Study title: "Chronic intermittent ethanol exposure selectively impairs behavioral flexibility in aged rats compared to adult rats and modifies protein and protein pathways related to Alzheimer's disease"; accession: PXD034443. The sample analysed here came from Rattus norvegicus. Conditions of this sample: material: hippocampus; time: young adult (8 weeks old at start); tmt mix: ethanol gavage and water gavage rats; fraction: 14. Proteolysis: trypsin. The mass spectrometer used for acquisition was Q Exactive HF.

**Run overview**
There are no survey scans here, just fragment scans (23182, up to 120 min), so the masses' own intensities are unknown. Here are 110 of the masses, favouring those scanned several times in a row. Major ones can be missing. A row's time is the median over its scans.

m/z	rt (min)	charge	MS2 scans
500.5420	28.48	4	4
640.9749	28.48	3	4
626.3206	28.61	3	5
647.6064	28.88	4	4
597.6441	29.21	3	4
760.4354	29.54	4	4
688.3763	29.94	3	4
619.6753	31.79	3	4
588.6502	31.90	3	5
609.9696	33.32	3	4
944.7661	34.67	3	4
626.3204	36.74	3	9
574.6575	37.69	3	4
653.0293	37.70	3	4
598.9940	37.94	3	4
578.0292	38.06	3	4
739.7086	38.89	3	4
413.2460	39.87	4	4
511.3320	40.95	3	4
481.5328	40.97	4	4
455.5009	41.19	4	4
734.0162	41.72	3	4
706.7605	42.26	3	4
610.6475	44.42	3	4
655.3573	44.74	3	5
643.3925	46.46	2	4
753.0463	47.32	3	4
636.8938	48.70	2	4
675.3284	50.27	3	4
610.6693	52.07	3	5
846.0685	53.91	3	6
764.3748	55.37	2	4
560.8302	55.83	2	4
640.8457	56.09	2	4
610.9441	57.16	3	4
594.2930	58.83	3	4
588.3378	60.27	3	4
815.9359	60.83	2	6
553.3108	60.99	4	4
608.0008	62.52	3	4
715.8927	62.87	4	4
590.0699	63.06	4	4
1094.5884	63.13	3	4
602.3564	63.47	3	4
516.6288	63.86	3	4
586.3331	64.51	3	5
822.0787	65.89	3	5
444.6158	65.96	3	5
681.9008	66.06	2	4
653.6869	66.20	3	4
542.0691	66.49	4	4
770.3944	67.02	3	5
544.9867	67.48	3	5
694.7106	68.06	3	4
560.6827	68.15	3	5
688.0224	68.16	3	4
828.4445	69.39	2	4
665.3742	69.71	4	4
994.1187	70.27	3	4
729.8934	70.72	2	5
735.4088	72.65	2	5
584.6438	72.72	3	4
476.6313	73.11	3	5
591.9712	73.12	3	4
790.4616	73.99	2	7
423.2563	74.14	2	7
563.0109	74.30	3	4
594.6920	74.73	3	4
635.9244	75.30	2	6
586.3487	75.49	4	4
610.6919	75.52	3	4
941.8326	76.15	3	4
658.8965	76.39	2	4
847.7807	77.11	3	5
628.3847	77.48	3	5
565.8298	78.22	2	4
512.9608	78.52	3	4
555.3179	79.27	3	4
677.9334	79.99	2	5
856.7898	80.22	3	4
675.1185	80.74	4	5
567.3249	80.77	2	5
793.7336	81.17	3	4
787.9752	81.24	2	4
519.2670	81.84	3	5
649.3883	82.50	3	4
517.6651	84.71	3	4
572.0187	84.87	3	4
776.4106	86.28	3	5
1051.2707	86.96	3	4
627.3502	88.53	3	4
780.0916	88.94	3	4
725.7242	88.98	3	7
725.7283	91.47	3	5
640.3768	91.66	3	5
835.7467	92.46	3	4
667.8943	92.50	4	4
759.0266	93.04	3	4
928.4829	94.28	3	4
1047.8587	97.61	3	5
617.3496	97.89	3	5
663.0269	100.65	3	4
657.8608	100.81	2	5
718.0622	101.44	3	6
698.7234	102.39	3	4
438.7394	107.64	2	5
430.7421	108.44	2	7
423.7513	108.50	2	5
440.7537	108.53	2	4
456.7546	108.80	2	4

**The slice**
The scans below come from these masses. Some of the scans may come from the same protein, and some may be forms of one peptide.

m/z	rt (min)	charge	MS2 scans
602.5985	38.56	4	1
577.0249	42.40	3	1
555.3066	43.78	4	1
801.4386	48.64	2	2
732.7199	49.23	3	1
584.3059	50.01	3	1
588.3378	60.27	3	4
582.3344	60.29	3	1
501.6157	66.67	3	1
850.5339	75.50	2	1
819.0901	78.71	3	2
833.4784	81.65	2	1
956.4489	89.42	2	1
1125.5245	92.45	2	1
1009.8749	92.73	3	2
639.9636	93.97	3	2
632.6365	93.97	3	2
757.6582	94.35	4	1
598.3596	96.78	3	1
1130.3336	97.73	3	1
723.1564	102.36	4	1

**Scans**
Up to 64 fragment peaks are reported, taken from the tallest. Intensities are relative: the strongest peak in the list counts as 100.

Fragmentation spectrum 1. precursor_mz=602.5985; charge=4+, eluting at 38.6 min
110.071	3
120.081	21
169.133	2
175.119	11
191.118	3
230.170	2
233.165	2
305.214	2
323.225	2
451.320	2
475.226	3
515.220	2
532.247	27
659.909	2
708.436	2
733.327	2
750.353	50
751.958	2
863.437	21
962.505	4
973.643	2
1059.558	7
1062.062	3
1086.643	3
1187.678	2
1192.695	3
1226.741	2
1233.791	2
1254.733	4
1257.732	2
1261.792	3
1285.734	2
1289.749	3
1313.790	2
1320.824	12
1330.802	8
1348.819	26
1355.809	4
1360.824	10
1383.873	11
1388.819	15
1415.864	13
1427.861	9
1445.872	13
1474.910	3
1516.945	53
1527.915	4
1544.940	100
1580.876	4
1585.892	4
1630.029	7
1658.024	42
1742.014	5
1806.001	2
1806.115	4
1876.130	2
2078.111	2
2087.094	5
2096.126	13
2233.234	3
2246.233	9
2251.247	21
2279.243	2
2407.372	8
Marked peaks: 175.12 -> y1 +R; 475.23 -> y4 +GQD; 532.25 -> y5 +G; 750.35 -> y7 +FA; 863.44 -> y8 +I; 962.51 -> y9 +V; 1059.56 -> y10 +P; 1261.79 -> b6; 1348.82 -> b7 +S; 1445.87 -> b8 +P; 1544.94 -> b9 +V; 1658.02 -> b10 +I; 1876.13 -> b12 +FA; 515.22 -> y5-NH3; 733.33 -> y7-NH3; 973.64 -> b3-NH3; 1330.80 -> b7-H2O; 1427.86 -> b8-H2O; 1527.92 -> b9-NH3; 1233.79 -> a6; 1320.82 -> a7; 1516.95 -> a9; 1630.03 -> a10; 2407.37 -> prec; 120.08 -> imm(F); 305.21 -> whole tag
Candidate: [TMTpro]-RPK[TMTpro]PSSSPVIFAGGQDR (0.99)
Source protein: Poly(rC) binding protein 2 (Pcbp2, A0A0G2QC00)

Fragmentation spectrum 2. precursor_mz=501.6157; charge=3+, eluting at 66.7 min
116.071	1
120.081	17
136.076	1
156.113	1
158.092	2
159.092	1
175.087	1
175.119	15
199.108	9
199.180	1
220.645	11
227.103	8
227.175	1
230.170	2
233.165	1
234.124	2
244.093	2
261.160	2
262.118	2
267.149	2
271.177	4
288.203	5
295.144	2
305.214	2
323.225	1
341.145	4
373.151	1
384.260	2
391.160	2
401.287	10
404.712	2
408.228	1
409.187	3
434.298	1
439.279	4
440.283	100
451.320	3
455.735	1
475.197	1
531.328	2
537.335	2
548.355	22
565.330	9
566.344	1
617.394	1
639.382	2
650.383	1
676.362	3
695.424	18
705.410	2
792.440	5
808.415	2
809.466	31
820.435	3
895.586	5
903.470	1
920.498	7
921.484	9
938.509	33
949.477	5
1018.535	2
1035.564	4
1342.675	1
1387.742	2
Marked peaks: 175.12 -> y1 +R; 288.20 -> y2 +L; 401.29 -> y3 +L; 548.36 -> y4 +F; 695.42 -> y5 +F; 809.47 -> y6 +N; 938.51 -> y7 +E; 1035.56 -> y8 +P; 565.33 -> b2 +[TMTpro]-YP; 808.42 -> b4 +EN; 158.09 -> y1-NH3; 271.18 -> y2-NH3; 384.26 -> y3-NH3; 531.33 -> y4-NH3; 792.44 -> y6-NH3; 920.50 -> y7-H2O; 921.48 -> y7-NH3; 1018.54 -> y8-NH3; 676.36 -> b3-H2O; 440.28 -> a1; 537.34 -> a2; 199.11 -> int(PE-CO); 199.18 -> int(LL-CO); 227.10 -> int(PE); 227.18 -> int(LL); 233.17 -> int(FL-CO); 234.12 -> int(NF-CO); 244.09 -> int(EN); 261.16 -> int(FL); 262.12 -> int(NF); 267.15 -> int(FF-CO); 295.14 -> int(FF); 341.15 -> int(PEN); 373.15 -> int(ENF-H2O); 391.16 -> int(ENF); 408.23 -> int(FFL); 409.19 -> int(NFF); 120.08 -> imm(F); 136.08 -> imm(Y); 305.21 -> whole tag
Candidate: [TMTpro]-YPENFFLLR (0.99)
Source protein: Serine/threonine-protein phosphatase PP1-alpha catalytic subunit (Ppp1ca, P62138) (or a close relative)

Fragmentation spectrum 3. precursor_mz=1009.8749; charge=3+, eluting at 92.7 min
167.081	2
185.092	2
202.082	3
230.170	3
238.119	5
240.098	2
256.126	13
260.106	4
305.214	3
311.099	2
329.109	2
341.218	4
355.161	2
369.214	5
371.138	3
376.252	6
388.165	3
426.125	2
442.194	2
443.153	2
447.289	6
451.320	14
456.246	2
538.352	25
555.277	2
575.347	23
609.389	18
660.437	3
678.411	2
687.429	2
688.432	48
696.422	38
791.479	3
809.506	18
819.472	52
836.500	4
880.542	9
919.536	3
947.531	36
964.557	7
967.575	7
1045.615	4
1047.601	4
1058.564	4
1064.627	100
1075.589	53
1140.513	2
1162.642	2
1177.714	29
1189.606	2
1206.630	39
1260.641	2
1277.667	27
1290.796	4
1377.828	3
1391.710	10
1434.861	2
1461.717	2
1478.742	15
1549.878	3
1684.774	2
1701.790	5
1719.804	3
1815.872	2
Marked peaks: 451.32 -> y1 +K[TMTpro]; 538.35 -> y2 +S; 609.39 -> y3 +A; 696.42 -> y4 +S; 809.51 -> y5 +L; 880.54 -> y6 +A; 967.58 -> y7 +S; 1064.63 -> y8 +P; 1177.71 -> y9 +L; 1290.80 -> y10 +I; 1377.83 -> y11 +S; 1434.86 -> y12 +G; 1549.88 -> y13 +N[Deamidated]; 376.25 -> b1 +[TMTpro]-A; 447.29 -> b2 +A; 575.35 -> b3 +Q; 688.43 -> b4 +L; 819.47 -> b5 +M; 947.53 -> b6 +Q; 1075.59 -> b7 +Q; 1206.63 -> b8 +M; 1277.67 -> b9 +A; 1391.71 -> b10 +N; 1478.74 -> b11 +S; 678.41 -> y4-H2O; 1047.60 -> y8-NH3; 1058.56 -> b7-NH3; 1189.61 -> b8-NH3; 1260.64 -> b9-NH3; 1461.72 -> b11-NH3; 1719.80 -> b14-H2O; 660.44 -> a4; 791.48 -> a5; 919.54 -> a6; 167.08 -> int(PS-H2O); 185.09 -> int(PS); 202.08 -> int(NS); 260.11 -> int(MQ); 369.21 -> int(LPSA); 388.17 -> int(MQQ); 456.25 -> int(PSALS); 305.21 -> whole tag
Candidate: [TMTpro]-AAQLMQQMANSN[Deamidated]GSILPSALSASK[TMTpro] (0.98)
Source protein: BAR/IMD domain-containing adapter protein 2 (Baiap2, Q6GMN2)

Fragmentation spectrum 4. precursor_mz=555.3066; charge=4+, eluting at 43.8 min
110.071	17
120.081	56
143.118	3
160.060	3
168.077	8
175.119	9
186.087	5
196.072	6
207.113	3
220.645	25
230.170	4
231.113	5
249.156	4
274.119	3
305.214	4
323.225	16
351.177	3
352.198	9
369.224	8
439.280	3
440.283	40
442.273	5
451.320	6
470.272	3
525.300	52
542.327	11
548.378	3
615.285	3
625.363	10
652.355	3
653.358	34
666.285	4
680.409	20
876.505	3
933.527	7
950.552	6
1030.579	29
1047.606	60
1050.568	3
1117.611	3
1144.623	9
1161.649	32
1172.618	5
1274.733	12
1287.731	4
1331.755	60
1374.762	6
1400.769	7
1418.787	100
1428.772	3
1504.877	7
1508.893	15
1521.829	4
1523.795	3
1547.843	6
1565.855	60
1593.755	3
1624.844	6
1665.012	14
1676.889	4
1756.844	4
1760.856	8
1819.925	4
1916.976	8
Marked peaks: 175.12 -> y1 +R; 369.22 -> y3 +PP; 470.27 -> y4 +T; 680.41 -> y6 +PI; 950.55 -> y9 +GGR; 1047.61 -> y10 +P; 1161.65 -> y11 +N; 1274.73 -> y12 +L; 1331.76 -> y13 +G; 1418.79 -> y14 +S; 1565.86 -> y15 +F; 525.30 -> b2 +[TMTpro]-YG; 653.36 -> b3 +Q; 352.20 -> y3-NH3; 876.51 -> y8-NH3; 933.53 -> y9-NH3; 1030.58 -> y10-NH3; 1144.62 -> y11-NH3; 1400.77 -> y14-H2O; 1547.84 -> y15-H2O; 1676.89 -> y16-NH3; 440.28 -> a1; 625.36 -> a3; 186.09 -> int(GQ); 120.08 -> imm(F); 305.21 -> whole tag
Candidate: [TMTpro]-YGQFSGLNPGGRPITPPR (0.99)
Source protein: Serine/threonine-protein phosphatase PP1-alpha catalytic subunit (Ppp1ca, P62138)

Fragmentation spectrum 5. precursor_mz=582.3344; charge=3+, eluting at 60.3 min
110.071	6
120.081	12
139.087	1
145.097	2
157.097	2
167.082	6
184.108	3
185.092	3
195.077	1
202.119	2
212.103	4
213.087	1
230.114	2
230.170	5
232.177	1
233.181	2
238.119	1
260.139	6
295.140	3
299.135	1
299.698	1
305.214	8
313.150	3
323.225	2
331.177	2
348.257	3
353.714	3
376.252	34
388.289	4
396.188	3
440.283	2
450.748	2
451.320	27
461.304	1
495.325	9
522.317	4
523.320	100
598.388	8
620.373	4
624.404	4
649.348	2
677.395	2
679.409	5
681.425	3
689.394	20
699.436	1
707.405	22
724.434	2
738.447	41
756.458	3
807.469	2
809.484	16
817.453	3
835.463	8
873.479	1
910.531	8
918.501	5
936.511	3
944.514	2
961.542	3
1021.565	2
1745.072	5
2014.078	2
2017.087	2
Marked peaks: none
Candidate: unidentified

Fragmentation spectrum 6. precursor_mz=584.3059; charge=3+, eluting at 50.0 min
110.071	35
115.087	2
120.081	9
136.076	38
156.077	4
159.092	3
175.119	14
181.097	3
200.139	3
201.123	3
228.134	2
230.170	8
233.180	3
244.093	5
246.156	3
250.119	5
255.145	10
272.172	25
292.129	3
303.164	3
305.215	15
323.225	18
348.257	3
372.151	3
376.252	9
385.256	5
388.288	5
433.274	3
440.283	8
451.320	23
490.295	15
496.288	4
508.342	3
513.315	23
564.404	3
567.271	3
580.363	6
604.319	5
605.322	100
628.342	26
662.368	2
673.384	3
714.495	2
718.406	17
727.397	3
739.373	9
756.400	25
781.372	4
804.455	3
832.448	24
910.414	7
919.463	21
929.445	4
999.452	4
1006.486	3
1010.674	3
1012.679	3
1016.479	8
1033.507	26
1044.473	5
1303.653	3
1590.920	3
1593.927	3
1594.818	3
Marked peaks: 175.12 -> y1 +R; 272.17 -> y2 +P; 385.26 -> y3 +I; 513.32 -> y4 +Q; 628.34 -> y5 +D; 756.40 -> y6 +Q; 919.46 -> y7 +Y; 1033.51 -> y8 +N; 376.25 -> b1 +[TMTpro]-A; 490.30 -> b2 +N; 605.32 -> b3 +D; 718.41 -> b4 +I; 832.45 -> b5 +N; 255.15 -> y2-NH3; 496.29 -> y4-NH3; 739.37 -> y6-NH3; 1016.48 -> y8-NH3; 348.26 -> a1; 804.46 -> a5; 200.14 -> int(IN-CO); 228.13 -> int(IN); 244.09 -> int(QD); 292.13 -> int(YQ); 372.15 -> int(QDQ); 136.08 -> imm(Y); 305.22 -> whole tag
Candidate: [TMTpro]-ANDINYQDQIPR (0.99)
Source protein: Protein fem-1 homolog B (Fem1b, P0C6P7)

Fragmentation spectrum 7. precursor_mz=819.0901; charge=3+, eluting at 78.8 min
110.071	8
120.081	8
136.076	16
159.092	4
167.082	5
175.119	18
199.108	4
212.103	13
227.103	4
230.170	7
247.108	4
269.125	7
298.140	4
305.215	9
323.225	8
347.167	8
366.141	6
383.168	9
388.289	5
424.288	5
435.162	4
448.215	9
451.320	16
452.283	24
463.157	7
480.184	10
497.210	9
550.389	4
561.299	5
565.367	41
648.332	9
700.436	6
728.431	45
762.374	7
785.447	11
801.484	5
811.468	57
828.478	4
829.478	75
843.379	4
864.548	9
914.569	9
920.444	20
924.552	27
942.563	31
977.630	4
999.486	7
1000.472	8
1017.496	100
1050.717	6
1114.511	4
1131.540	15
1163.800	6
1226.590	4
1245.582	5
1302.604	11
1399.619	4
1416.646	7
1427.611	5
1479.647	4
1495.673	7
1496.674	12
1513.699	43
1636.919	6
Marked peaks: 175.12 -> y1 +R; 347.17 -> y3 +GD; 448.22 -> y4 +T; 561.30 -> y5 +L; 648.33 -> y6 +S; 762.37 -> y7 +N; 920.44 -> y9 +TG; 1017.50 -> y10 +P; 1131.54 -> y11 +N; 1245.58 -> y12 +N; 1302.60 -> y13 +G; 1416.65 -> y14 +N; 1513.70 -> y15 +P; 452.28 -> b1 +[TMTpro]-F; 565.37 -> b2 +L; 728.43 -> b3 +Y; 829.48 -> b4 +T; 942.56 -> b5 +I; 999.49 -> y10-H2O; 1000.47 -> y10-NH3; 1114.51 -> y11-NH3; 1399.62 -> y14-NH3; 1496.67 -> y15-NH3; 811.47 -> b4-H2O; 924.55 -> b5-H2O; 424.29 -> a1; 700.44 -> a3; 801.48 -> a4; 914.57 -> a5; 199.11 -> int(PT); 212.10 -> int(PN); 269.13 -> int(PNG); 383.17 -> int(PNGN); 497.21 -> int(PNGNN); 120.08 -> imm(F); 136.08 -> imm(Y); 305.22 -> whole tag
Candidate: [TMTpro]-FLYTIPNGNNPTGNSLTGDR (0.99)
Source protein: Kynurenine/alpha-aminoadipate aminotransferase, mitochondrial (Aadat, Q64602)

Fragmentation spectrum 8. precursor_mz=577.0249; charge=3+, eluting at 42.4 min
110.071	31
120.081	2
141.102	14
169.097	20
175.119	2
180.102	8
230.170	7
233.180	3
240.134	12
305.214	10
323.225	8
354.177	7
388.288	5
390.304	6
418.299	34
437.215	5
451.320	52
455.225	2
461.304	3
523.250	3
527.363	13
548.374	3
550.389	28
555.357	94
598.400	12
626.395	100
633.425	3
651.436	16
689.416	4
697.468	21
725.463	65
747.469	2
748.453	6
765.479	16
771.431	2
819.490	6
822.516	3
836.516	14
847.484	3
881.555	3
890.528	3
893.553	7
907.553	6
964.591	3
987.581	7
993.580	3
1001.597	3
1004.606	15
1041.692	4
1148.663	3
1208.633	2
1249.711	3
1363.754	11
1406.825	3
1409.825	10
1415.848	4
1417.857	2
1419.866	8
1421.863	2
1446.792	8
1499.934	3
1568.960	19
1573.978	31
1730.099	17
Marked peaks: 451.32 -> y1 +K[TMTpro]; 550.39 -> y2 +V; 651.44 -> y3 +T; 765.48 -> y4 +N; 836.52 -> y5 +A; 907.55 -> y6 +A; 1004.61 -> y7 +P; 418.30 -> b1 +[TMTpro]-L; 555.36 -> b2 +H; 626.40 -> b3 +A; 725.46 -> b4 +V; 822.52 -> b5 +P; 893.55 -> b6 +A; 964.59 -> b7 +A; 633.43 -> y3-H2O; 747.47 -> y4-H2O; 748.45 -> y4-NH3; 819.49 -> y5-NH3; 890.53 -> y6-NH3; 987.58 -> y7-NH3; 390.30 -> a1; 527.36 -> a2; 598.40 -> a3; 697.47 -> a4; 141.10 -> int(PA-CO); 169.10 -> int(PA); 240.13 -> int(PAA); 354.18 -> int(PAAN); 455.23 -> int(PAANT); 110.07 -> imm(H); 305.21 -> whole tag
Candidate: [TMTpro]-LHAVPAANTVK[TMTpro] (0.99)
Source protein: Fibroblast growth factor receptor (Fgfr2, F1LSG7)

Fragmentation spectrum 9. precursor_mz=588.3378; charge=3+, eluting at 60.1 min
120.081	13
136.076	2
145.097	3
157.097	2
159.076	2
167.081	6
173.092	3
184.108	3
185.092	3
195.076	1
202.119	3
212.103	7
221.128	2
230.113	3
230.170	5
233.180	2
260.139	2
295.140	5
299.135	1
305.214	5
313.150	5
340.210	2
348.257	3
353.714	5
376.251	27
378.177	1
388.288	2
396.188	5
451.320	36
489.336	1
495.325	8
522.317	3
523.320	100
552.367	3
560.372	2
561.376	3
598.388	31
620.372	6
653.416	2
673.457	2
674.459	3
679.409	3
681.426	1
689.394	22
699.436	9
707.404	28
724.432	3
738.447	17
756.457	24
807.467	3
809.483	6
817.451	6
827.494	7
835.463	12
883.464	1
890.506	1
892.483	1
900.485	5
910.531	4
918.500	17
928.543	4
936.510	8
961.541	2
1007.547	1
Marked peaks: 451.32 -> y1 +K[TMTpro]; 598.39 -> y2 +F; 699.44 -> y3 +T; 756.46 -> y4 +G; 827.49 -> y5 +A; 928.54 -> y6 +T; 376.25 -> b1 +[TMTpro]-A; 523.32 -> b2 +F; 620.37 -> b3 +P; 707.40 -> b4 +S; 835.46 -> b5 +Q; 936.51 -> b6 +T; 1007.55 -> b7 +A; 681.43 -> y3-H2O; 738.45 -> y4-H2O; 809.48 -> y5-H2O; 910.53 -> y6-H2O; 689.39 -> b4-H2O; 817.45 -> b5-H2O; 918.50 -> b6-H2O; 348.26 -> a1; 495.33 -> a2; 679.41 -> a4; 807.47 -> a5; 145.10 -> int(TA-CO); 157.10 -> int(PS-CO); 159.08 -> int(GT); 167.08 -> int(PS-H2O); 173.09 -> int(TA); 185.09 -> int(PS); 202.12 -> int(QT-CO); 212.10 -> int(QT-H2O); 230.11 -> int(QT); 295.14 -> int(PSQ-H2O); 313.15 -> int(PSQ); 120.08 -> imm(F); 305.21 -> whole tag
Candidate: [TMTpro]-AFPSQTAGTFK[TMTpro] (0.99)
Source protein: BAR/IMD domain-containing adapter protein 2 (Baiap2, Q6GMN2)

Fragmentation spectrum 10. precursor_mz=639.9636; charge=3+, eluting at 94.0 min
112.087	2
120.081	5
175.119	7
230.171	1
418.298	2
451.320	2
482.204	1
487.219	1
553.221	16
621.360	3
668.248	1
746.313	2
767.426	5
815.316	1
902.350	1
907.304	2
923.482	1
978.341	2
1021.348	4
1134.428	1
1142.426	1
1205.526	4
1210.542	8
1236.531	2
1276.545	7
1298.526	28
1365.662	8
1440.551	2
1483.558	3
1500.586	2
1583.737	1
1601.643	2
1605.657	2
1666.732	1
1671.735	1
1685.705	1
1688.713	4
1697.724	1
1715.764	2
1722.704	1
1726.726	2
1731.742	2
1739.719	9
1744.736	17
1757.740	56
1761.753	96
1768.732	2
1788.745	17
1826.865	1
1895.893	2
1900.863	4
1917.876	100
Marked peaks: 175.12 -> y1 +R; 553.22 -> y4 +MSC[Carbamidomethyl]; 668.25 -> y5 +D; 815.32 -> y6 +F; 902.35 -> y7 +S; 1276.55 -> y10 +FLN; 1500.59 -> y12 +SD[Cation:Na]; 418.30 -> b1 +[TMTpro]-I; 1365.66 -> b9; 1583.74 -> b11 +MS; 1483.56 -> y12-NH3; 1726.73 -> b12-NH3; 1917.88 -> prec; 112.09 -> imm(R-NH3); 120.08 -> imm(F)
Candidate: [TMTpro]-ISDFLNSFDMSC[Carbamidomethyl]R with a sodium ion in place of a proton (+21.982 Da) (unlocalised) (0.40)
Source protein: Protein BRICK1 (Brk1, A6IBT1), if the peptide is right

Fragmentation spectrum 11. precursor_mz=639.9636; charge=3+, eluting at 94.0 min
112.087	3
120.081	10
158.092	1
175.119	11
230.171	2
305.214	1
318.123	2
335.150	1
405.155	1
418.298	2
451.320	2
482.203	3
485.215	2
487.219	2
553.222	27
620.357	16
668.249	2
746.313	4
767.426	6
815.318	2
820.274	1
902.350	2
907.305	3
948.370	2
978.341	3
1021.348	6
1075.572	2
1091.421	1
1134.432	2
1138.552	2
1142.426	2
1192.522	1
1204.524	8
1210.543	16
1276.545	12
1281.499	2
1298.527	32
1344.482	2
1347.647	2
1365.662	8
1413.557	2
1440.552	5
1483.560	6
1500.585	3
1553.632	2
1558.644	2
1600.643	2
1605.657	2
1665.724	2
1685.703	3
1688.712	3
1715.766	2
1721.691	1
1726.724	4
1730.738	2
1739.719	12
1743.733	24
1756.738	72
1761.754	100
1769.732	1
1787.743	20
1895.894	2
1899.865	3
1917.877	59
Marked peaks: none
Candidate: unassigned

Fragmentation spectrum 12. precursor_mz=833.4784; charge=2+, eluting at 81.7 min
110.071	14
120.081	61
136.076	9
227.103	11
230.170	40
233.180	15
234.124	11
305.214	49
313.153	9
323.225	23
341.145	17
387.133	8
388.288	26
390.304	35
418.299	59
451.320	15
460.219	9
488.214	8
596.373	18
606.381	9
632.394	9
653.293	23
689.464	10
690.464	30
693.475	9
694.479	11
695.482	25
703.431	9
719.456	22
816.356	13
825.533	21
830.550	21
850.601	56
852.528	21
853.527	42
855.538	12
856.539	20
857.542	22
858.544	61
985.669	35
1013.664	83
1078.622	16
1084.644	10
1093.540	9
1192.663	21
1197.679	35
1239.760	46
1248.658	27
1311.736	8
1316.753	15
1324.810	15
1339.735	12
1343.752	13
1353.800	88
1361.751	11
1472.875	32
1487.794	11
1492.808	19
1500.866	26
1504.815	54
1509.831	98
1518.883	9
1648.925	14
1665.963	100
Marked peaks: 313.15 -> y2 +FF; 653.29 -> y5 +PEN; 816.36 -> y6 +Y; 1248.66 -> y7 +K[TMTpro]; 418.30 -> b1 +[TMTpro]-I; 850.60 -> b2 +K[TMTpro]; 1013.66 -> b3 +Y; 1239.76 -> b5 +PE; 1353.80 -> b6 +N; 1500.87 -> b7 +F; 390.30 -> a1; 985.67 -> a3; 1472.88 -> a7; 341.15 -> int(PEN); 488.21 -> int(PENF); 120.08 -> imm(F); 136.08 -> imm(Y); 305.21 -> whole tag
Candidate: [TMTpro]-IK[TMTpro]YPENFF (0.98)
Source protein: Serine/threonine-protein phosphatase PP1-alpha catalytic subunit (Ppp1ca, P62138) (or a close relative)

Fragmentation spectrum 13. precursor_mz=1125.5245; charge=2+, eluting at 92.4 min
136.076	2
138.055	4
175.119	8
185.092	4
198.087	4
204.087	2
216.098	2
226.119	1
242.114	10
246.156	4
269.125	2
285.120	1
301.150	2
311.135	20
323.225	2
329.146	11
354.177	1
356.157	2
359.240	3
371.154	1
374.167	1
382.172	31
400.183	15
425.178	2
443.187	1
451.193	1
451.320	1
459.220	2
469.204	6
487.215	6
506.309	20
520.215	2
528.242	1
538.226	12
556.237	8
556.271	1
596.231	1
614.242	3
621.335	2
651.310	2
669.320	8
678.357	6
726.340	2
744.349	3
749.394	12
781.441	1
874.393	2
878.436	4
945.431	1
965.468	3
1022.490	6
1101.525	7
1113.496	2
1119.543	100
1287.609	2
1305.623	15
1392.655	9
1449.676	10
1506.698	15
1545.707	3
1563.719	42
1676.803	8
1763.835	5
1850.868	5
Marked peaks: 175.12 -> y1 +R; 246.16 -> y2 +A; 359.24 -> y3 +L; 506.31 -> y4 +F; 621.34 -> y5 +D; 678.36 -> y6 +G; 749.39 -> y7 +A; 878.44 -> y8 +E; 965.47 -> y9 +S; 1022.49 -> y10 +G; 1119.54 -> y11 +P; 1305.62 -> y12 +W; 1392.66 -> y13 +S; 1449.68 -> y14 +G; 1506.70 -> y15 +G; 1563.72 -> y16 +G; 1676.80 -> y17 +L; 1763.84 -> y18 +S; 1850.87 -> y19 +S; 185.09 -> b2 +[Acetyl]-AA; 242.11 -> b3 +G; 329.15 -> b4 +S; 400.18 -> b5 +A; 487.22 -> b6 +S; 744.35 -> b9 +SLG; 945.43 -> b12 +GGS; 1101.53 -> y11-H2O; 1287.61 -> y12-H2O; 1545.71 -> y16-H2O; 311.14 -> b4-H2O; 382.17 -> b5-H2O; 469.20 -> b6-H2O; 556.24 -> b7-H2O; 669.32 -> b8-H2O; 726.34 -> b9-H2O; 1113.50 -> b13-H2O; 301.15 -> a4; 459.22 -> a6; 198.09 -> int(AGS-H2O); 216.10 -> int(AGS); 371.15 -> int(PGSE)
Candidate: [Acetyl]-AAGSASSLGGGSWPGSEAGDFLAR (0.99)
Source protein: 40-kDa huntingtin-associated protein (F8a1, M0RDU0)

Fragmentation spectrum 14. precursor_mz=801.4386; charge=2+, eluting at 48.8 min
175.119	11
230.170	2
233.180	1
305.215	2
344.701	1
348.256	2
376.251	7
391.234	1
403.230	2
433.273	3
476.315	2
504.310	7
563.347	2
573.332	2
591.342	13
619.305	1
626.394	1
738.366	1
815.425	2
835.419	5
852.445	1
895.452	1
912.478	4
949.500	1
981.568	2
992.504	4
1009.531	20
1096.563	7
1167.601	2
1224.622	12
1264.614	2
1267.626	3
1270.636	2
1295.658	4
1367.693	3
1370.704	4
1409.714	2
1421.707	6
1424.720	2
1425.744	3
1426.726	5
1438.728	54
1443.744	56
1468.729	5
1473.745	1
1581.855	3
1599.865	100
Marked peaks: none
Candidate: no confident match

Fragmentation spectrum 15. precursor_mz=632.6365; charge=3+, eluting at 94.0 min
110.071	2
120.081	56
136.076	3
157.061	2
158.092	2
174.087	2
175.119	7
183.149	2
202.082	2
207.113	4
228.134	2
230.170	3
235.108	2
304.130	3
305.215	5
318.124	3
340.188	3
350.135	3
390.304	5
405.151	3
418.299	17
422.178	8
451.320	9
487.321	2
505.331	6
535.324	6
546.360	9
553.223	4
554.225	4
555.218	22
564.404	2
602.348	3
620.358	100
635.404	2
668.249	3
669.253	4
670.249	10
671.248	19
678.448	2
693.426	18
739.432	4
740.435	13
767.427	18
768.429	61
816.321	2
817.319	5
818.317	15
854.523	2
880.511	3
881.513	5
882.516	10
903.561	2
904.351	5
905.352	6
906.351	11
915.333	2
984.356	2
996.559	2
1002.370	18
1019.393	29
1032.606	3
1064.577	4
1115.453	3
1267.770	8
Marked peaks: 175.12 -> y1 +R; 422.18 -> y3 +SC[Carbamidomethyl]; 553.22 -> y4 +M; 668.25 -> y5 +D; 418.30 -> b1 +[TMTpro]-I; 505.33 -> b2 +S; 620.36 -> b3 +D; 767.43 -> b4 +F; 880.51 -> b5 +L; 158.09 -> y1-NH3; 318.12 -> y2-NH3; 405.15 -> y3-NH3; 487.32 -> b2-H2O; 602.35 -> b3-H2O; 390.30 -> a1; 739.43 -> a4; 174.09 -> int(NS-CO); 202.08 -> int(NS); 207.11 -> int(SF-CO); 228.13 -> int(LN); 235.11 -> int(SF); 350.14 -> int(SDF); 120.08 -> imm(F); 305.22 -> whole tag
Candidate: [TMTpro]-ISDFLNSFDMSC[Carbamidomethyl]R (0.99)
Source protein: Protein BRICK1 (Brk1, A6IBT1)

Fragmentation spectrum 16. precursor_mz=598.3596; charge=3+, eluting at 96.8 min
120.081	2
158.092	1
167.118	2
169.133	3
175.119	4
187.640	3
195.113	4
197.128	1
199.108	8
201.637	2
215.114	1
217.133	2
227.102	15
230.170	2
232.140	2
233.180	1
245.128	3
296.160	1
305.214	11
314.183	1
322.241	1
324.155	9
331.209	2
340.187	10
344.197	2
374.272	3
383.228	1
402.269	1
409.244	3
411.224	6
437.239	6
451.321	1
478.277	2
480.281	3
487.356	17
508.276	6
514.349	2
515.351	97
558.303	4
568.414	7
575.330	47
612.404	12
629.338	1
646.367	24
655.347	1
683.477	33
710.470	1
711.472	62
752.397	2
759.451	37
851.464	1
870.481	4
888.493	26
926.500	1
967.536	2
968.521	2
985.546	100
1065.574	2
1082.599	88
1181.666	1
Marked peaks: 175.12 -> y1 +R; 232.14 -> y2 +G; 331.21 -> y3 +V; 478.28 -> y4 +F; 575.33 -> y5 +P; 646.37 -> y6 +A; 759.45 -> y7 +L; 888.49 -> y8 +E; 985.55 -> y9 +P; 1082.60 -> y10 +P; 1181.67 -> y11 +V; 402.27 -> b1 +[TMTpro]-P; 515.35 -> b2 +L; 612.40 -> b3 +P; 711.47 -> b4 +V; 158.09 -> y1-NH3; 215.11 -> y2-NH3; 314.18 -> y3-NH3; 558.30 -> y5-NH3; 629.34 -> y6-NH3; 870.48 -> y8-H2O; 967.54 -> y9-H2O; 968.52 -> y9-NH3; 1065.57 -> y10-NH3; 374.27 -> a1; 487.36 -> a2; 683.48 -> a4; 167.12 -> int(PP-CO); 169.13 -> int(PV-CO); 195.11 -> int(PP); 197.13 -> int(PV); 199.11 -> int(PE-CO); 217.13 -> int(PF-CO); 227.10 -> int(PE); 245.13 -> int(PF); 324.16 -> int(PPE); 340.19 -> int(PEL); 344.20 -> int(PFV); 411.22 -> int(PELA); 437.24 -> int(PPEL); 508.28 -> int(PPELA); 655.35 -> int(PELAPF); 120.08 -> imm(F); 305.21 -> whole tag
Candidate: [TMTpro]-PLPVPPELAPFVGR (0.99)
Source protein: BAR/IMD domain-containing adapter protein 2 (Baiap2, Q6GMN2)

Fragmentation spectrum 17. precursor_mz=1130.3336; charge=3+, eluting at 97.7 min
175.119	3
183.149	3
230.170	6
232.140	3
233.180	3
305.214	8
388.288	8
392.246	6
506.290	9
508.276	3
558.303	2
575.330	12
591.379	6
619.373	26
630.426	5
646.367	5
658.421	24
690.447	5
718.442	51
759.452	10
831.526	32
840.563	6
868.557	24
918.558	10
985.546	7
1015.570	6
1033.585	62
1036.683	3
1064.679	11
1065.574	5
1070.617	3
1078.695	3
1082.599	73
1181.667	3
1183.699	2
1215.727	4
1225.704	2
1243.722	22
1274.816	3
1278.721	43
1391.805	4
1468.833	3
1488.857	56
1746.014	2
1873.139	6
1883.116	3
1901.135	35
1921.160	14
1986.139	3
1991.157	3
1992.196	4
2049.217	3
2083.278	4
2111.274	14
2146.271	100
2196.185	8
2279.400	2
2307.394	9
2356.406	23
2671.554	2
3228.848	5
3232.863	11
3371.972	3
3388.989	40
Relative to scan 16, this peptide measures about 1595.92 Da heavier. The peaks in common include that scan's y1, y2, y5, y6, y7, y9, y10 and y11. Shifted by that mass: scan 16's b2 to 2111.27 (b15 here), b4 to 2307.39 (b17 here).
Marked peaks: 175.12 -> y1 +R; 232.14 -> y2 +G; 575.33 -> y5 +PFV; 646.37 -> y6 +A; 759.45 -> y7 +L; 985.55 -> y9 +PE; 1082.60 -> y10 +P; 1181.67 -> y11 +V; 1278.72 -> y12 +P; 1391.81 -> y13 +L; 1488.86 -> y14 +P; 1921.16 -> y15 +K[TMTpro]; 1992.20 -> y16 +A; 2049.22 -> y17 +G; 2146.27 -> y18 +P; 2356.41 -> y20 +PI; 2671.55 -> y23 +ISD; 392.25 -> b1 +[TMTpro]-S; 506.29 -> b2 +N; 619.37 -> b3 +L; 718.44 -> b4 +V; 831.53 -> b5 +I; 918.56 -> b6 +S; 1033.59 -> b7 +D; 1243.72 -> b9 +PI; 1468.83 -> b12 +PGA; 1901.14 -> b13 +K[TMTpro]; 2111.27 -> b15 +PL; 2307.39 -> b17 +PV; 558.30 -> y5-NH3; 1065.57 -> y10-NH3; 1015.57 -> b7-H2O; 1225.70 -> b9-H2O; 1883.12 -> b13-H2O; 591.38 -> a3; 690.45 -> a4; 1215.73 -> a9; 1873.14 -> a13; 2083.28 -> a15; 2279.40 -> a17; 3388.99 -> prec; 508.28 -> int(PPELA); 658.42 -> int(PGAK[TMTpro]); 868.56 -> int(PIPGAK[TMTpro]); 305.21 -> whole tag
Candidate: [TMTpro]-SNLVISDPIPGAK[TMTpro]PLPVPPELAPFVGR (0.99)
Source protein: BAR/IMD domain-containing adapter protein 2 (Baiap2, Q6GMN2)

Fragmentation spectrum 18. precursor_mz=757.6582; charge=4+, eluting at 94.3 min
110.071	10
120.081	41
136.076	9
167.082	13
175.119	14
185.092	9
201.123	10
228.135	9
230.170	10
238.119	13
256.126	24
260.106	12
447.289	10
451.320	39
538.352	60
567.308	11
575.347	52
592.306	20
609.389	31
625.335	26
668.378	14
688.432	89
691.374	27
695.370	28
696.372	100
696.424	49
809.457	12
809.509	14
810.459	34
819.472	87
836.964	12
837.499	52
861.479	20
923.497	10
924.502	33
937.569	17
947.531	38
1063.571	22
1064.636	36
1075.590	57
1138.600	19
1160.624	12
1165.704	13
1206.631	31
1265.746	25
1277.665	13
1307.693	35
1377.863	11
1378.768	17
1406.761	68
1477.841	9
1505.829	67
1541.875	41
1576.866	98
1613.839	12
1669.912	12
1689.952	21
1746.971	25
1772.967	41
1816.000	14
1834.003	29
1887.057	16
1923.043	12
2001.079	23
Same neutral mass as scan 3, at another charge, but 2 min later. Recurring here: that scan's b8, b9, y1, y2, y3, y4, y5 and y8.
Marked peaks: 451.32 -> y1 +K[TMTpro]; 538.35 -> y2 +S; 609.39 -> y3 +A; 696.42 -> y4 +S; 809.51 -> y5 +L; 1064.64 -> y8 +PSA; 447.29 -> b2 +[TMTpro]-AA; 575.35 -> b3 +Q; 688.43 -> b4 +L; 819.47 -> b5 +M; 947.53 -> b6 +Q; 1075.59 -> b7 +Q; 1206.63 -> b8 +M; 1277.67 -> b9 +A
Candidate: [TMTpro]-AAQLMQQMANSN[Deamidated]GSILPSALSASK[TMTpro] (0.80); else [TMTpro]-AAQLMQQMAN[Deamidated]SNGSILPSALSASK[TMTpro] (0.10)
Source protein: BAR/IMD domain-containing adapter protein 2 (Baiap2, Q6GMN2)

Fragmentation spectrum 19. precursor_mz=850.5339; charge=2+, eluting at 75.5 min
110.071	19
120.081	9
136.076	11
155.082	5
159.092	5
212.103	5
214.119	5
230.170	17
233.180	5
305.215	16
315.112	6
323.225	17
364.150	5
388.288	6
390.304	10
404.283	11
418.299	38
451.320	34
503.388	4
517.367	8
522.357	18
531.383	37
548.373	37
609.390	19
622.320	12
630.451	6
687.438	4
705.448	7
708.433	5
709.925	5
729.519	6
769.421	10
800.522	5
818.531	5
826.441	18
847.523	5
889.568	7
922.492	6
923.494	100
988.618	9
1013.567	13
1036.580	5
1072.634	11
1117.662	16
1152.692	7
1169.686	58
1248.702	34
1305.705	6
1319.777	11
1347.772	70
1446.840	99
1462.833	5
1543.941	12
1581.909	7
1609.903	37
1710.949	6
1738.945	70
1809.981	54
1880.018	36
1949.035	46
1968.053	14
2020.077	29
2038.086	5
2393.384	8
Marked peaks: 451.32 -> y1 +K[TMTpro]; 548.37 -> y2 +P; 847.52 -> y5 +GLE; 1072.63 -> y8 +PGA; 1169.69 -> y9 +P; 418.30 -> b1 +[TMTpro]-L; 531.38 -> b2 +L; 1152.69 -> b9; 390.30 -> a1; 503.39 -> a2; 305.22 -> whole tag
Candidate: [TMTpro]-LLPPGAGLEPK[TMTpro] (0.99)
Source protein: Anion exchange protein 2 (Slc4a2, P23347)

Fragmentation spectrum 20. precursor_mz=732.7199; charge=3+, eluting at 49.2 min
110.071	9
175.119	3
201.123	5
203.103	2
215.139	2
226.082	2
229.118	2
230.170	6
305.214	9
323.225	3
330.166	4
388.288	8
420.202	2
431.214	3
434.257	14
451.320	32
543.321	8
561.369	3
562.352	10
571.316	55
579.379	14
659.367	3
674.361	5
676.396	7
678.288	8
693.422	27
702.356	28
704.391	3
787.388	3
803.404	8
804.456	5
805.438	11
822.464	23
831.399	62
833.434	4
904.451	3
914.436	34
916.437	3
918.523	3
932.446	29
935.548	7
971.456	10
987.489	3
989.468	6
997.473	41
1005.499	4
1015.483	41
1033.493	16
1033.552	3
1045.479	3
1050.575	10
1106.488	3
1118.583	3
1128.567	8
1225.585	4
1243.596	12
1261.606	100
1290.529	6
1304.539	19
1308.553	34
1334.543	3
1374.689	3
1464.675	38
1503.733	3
Marked peaks: 451.32 -> y1 +K[TMTpro]; 579.38 -> y2 +Q; 693.42 -> y3 +N; 822.46 -> y4 +E; 935.55 -> y5 +I; 1050.58 -> y6 +D; 434.26 -> b1 +[TMTpro]-E; 571.32 -> b2 +H; 702.36 -> b3 +M; 831.40 -> b4 +E; 932.45 -> b5 +T; 1033.49 -> b6 +T; 1261.61 -> b8 +LD; 1374.69 -> b9 +I; 1503.73 -> b10 +E; 561.37 -> y2-H2O; 562.35 -> y2-NH3; 676.40 -> y3-NH3; 804.46 -> y4-H2O; 805.44 -> y4-NH3; 918.52 -> y5-NH3; 1033.55 -> y6-NH3; 914.44 -> b5-H2O; 1015.48 -> b6-H2O; 1128.57 -> b7-H2O; 1243.60 -> b8-H2O; 543.32 -> a2; 674.36 -> a3; 803.40 -> a4; 904.45 -> a5; 1005.50 -> a6; 201.12 -> int(LD-CO); 203.10 -> int(TT); 215.14 -> int(TL); 229.12 -> int(LD); 330.17 -> int(TLD); 431.21 -> int(TTLD); 110.07 -> imm(H); 305.21 -> whole tag
Candidate: [TMTpro]-EHMETTLDIENQK[TMTpro] (0.99)
Source protein: 60S ribosomal protein L7a (AABR07003273.1, A0A0G2K6A5)
Further peaks fit a co-eluting peptide: [TMTpro]-GYFDEEMNR (2+), giving 175.12 -> y1; 420.20 -> y3; 678.29 -> y5; 916.44 -> b5; 1045.48 -> b6

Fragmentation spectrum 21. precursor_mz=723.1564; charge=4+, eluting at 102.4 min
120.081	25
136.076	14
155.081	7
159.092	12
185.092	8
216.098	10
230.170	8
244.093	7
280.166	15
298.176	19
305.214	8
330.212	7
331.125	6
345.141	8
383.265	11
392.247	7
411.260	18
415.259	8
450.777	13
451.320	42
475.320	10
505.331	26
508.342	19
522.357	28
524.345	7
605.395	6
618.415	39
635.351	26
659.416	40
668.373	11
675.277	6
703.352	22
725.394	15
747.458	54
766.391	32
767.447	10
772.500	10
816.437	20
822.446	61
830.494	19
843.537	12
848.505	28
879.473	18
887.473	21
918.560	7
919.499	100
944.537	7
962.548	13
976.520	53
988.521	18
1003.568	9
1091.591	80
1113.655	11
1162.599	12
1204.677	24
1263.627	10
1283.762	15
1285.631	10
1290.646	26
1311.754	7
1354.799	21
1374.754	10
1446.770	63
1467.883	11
Marked peaks: 451.32 -> y1 +K[TMTpro]; 508.34 -> y2 +G; 668.37 -> y3 +C[Carbamidomethyl]; 725.39 -> y4 +G; 822.45 -> y5 +P; 919.50 -> y6 +P; 976.52 -> y7 +G; 1162.60 -> y8 +W; 392.25 -> b1 +[TMTpro]-S; 505.33 -> b2 +L; 618.42 -> b3 +L; 747.46 -> b4 +E; 848.51 -> b5 +T; 962.55 -> b6 +N; 1091.59 -> b7 +E; 1204.68 -> b8 +I; 830.49 -> b5-H2O; 944.54 -> b6-H2O; 155.08 -> int(GP); 185.09 -> int(PS); 216.10 -> int(TN); 244.09 -> int(NE); 280.17 -> int(IPS-H2O); 298.18 -> int(IPS); 345.14 -> int(ETN); 411.26 -> int(IPSL); 524.35 -> int(PSLIL); 159.09 -> imm(W); 305.21 -> whole tag
Candidate: [TMTpro]-SLLETNEIPSLILWGPPGC[Carbamidomethyl]GK[TMTpro] (0.99)
Source protein: ATPase WRNIP1 (Wrnip1, Q8CG07)
Further peaks fit a co-eluting peptide: [TMTpro]-AVC[Carbamidomethyl]MLSNTTAIAEAWAR (3+), giving 475.32 -> b2; 635.35 -> b3; 703.35 -> y6; 766.39 -> b4; 816.44 -> y7; 879.47 -> b5; 887.47 -> y8; 988.52 -> y9; 1290.65 -> y12

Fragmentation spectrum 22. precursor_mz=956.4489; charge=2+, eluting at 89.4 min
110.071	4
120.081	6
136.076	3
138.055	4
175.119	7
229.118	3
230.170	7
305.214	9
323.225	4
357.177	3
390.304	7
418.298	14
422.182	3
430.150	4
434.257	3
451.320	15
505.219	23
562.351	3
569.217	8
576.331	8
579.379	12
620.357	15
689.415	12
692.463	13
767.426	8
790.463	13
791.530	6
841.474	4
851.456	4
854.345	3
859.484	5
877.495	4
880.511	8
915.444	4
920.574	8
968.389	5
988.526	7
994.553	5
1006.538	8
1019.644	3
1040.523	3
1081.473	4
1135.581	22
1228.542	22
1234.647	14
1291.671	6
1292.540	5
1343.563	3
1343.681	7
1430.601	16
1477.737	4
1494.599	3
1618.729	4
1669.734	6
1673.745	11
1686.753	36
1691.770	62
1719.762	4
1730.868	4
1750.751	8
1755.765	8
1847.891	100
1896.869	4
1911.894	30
Relative to scan 15, the neutral mass is about 16.00 Da heavier. Shared peaks include that scan's b1, b3, b4, b5, y1 and y3. Shifted by that mass: scan 15's y4 to 569.22.
Marked peaks: 175.12 -> y1 +R; 422.18 -> y3 +SC[Carbamidomethyl]; 569.22 -> y4 +M[Oxidation]; 1292.54 -> y10; 1494.60 -> y12 +SD; 418.30 -> b1 +[TMTpro]-I; 620.36 -> b3 +SD; 767.43 -> b4 +F; 880.51 -> b5 +L; 994.55 -> b6 +N; 1343.68 -> b9 +SFD; 505.22 -> y4-CH4SO; 854.35 -> y7-CH4SO; 968.39 -> y8-CH4SO; 1081.47 -> y9-CH4SO; 1228.54 -> y10-CH4SO; 1343.56 -> y11-CH4SO; 1430.60 -> y12-CH4SO; 1719.76 -> b12-H2O; 390.30 -> a1; 1911.89 -> prec; 120.08 -> imm(F); 305.21 -> whole tag
Candidate: [TMTpro]-ISDFLNSFDM[Oxidation]SC[Carbamidomethyl]R (0.99)
Source protein: Protein BRICK1 (Brk1, A6IBT1)
Further peaks fit a co-eluting peptide: [TMTpro]-EAALTSEEVGADLEQVEVLQK[TMTpro] (3+), giving 451.32 -> y1; 576.33 -> b3; 579.38 -> y2; 689.42 -> b4; 692.46 -> y3; 790.46 -> b5; 791.53 -> y4; 877.50 -> b6; 920.57 -> y5; 1006.54 -> b7; 1019.64 -> y6; 1135.58 -> b8; 1234.65 -> b9; 1291.67 -> b10; 1477.74 -> b12

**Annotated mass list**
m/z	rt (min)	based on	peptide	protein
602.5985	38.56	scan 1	[TMTpro]-RPK[TMTpro]PSSSPVIFAGGQDR	Pcbp2
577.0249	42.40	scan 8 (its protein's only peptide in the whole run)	[TMTpro]-LHAVPAANTVK[TMTpro]	Fgfr2 (rests on one peptide)
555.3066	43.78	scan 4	[TMTpro]-YGQFSGLNPGGRPITPPR	Ppp1ca
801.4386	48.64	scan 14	unlabelled	-
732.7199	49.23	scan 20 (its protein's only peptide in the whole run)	[TMTpro]-EHMETTLDIENQK[TMTpro]	60S ribosomal protein L7a (A0A0G2K6A5) (rests on one peptide)
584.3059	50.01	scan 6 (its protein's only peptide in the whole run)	[TMTpro]-ANDINYQDQIPR	Fem1b (rests on one peptide)
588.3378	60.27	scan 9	[TMTpro]-AFPSQTAGTFK[TMTpro]	Baiap2
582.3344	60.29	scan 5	unlabelled	-
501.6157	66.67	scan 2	[TMTpro]-YPENFFLLR	Ppp1ca (or a close relative)
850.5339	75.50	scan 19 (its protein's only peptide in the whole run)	[TMTpro]-LLPPGAGLEPK[TMTpro]	Slc4a2 (rests on one peptide)
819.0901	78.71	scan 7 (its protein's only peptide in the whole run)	[TMTpro]-FLYTIPNGNNPTGNSLTGDR	Aadat (rests on one peptide)
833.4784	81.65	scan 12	[TMTpro]-IK[TMTpro]YPENFF	Ppp1ca (or a close relative)
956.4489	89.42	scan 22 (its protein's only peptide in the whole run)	[TMTpro]-ISDFLNSFDM[Oxidation]SC[Carbamidomethyl]R	Brk1 (rests on one peptide)
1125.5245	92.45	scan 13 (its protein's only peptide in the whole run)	[Acetyl]-AAGSASSLGGGSWPGSEAGDFLAR	F8a1 (rests on one peptide)
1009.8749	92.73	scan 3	[TMTpro]-AAQLMQQMANSN[Deamidated]GSILPSALSASK[TMTpro]	Baiap2
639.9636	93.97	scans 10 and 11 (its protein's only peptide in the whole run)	[TMTpro]-ISDFLNSFDMSC[Carbamidomethyl]R and a sodium ion in place of a proton (+21.982 Da), position not fixed by the fragments (only a guess)	Brk1, if the peptide is right (rests on one peptide)
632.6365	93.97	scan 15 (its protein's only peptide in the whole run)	[TMTpro]-ISDFLNSFDMSC[Carbamidomethyl]R	Brk1 (rests on one peptide)
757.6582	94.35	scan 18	[TMTpro]-AAQLMQQMANSN[Deamidated]GSILPSALSASK[TMTpro] (uncertain)	Baiap2
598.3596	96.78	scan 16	[TMTpro]-PLPVPPELAPFVGR	Baiap2
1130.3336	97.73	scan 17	[TMTpro]-SNLVISDPIPGAK[TMTpro]PLPVPPELAPFVGR	Baiap2
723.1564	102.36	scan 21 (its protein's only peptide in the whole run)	[TMTpro]-SLLETNEIPSLILWGPPGC[Carbamidomethyl]GK[TMTpro]	Wrnip1 (rests on one peptide)

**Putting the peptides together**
- Scans 2, 4 and 12: 3 peptides of Serine/threonine-protein phosphatase PP1-alpha catalytic subunit (Ppp1ca, P62138). These scans cover residues 112-122 and 306-323 of its 330 residues. 2 of the peptides could also come from a close relative.
- Scans 3, 9, 16, 17 and 18: 4 peptides of BAR/IMD domain-containing adapter protein 2 (Baiap2, Q6GMN2). These scans cover residues 240-290 and 478-488 of its 535 residues.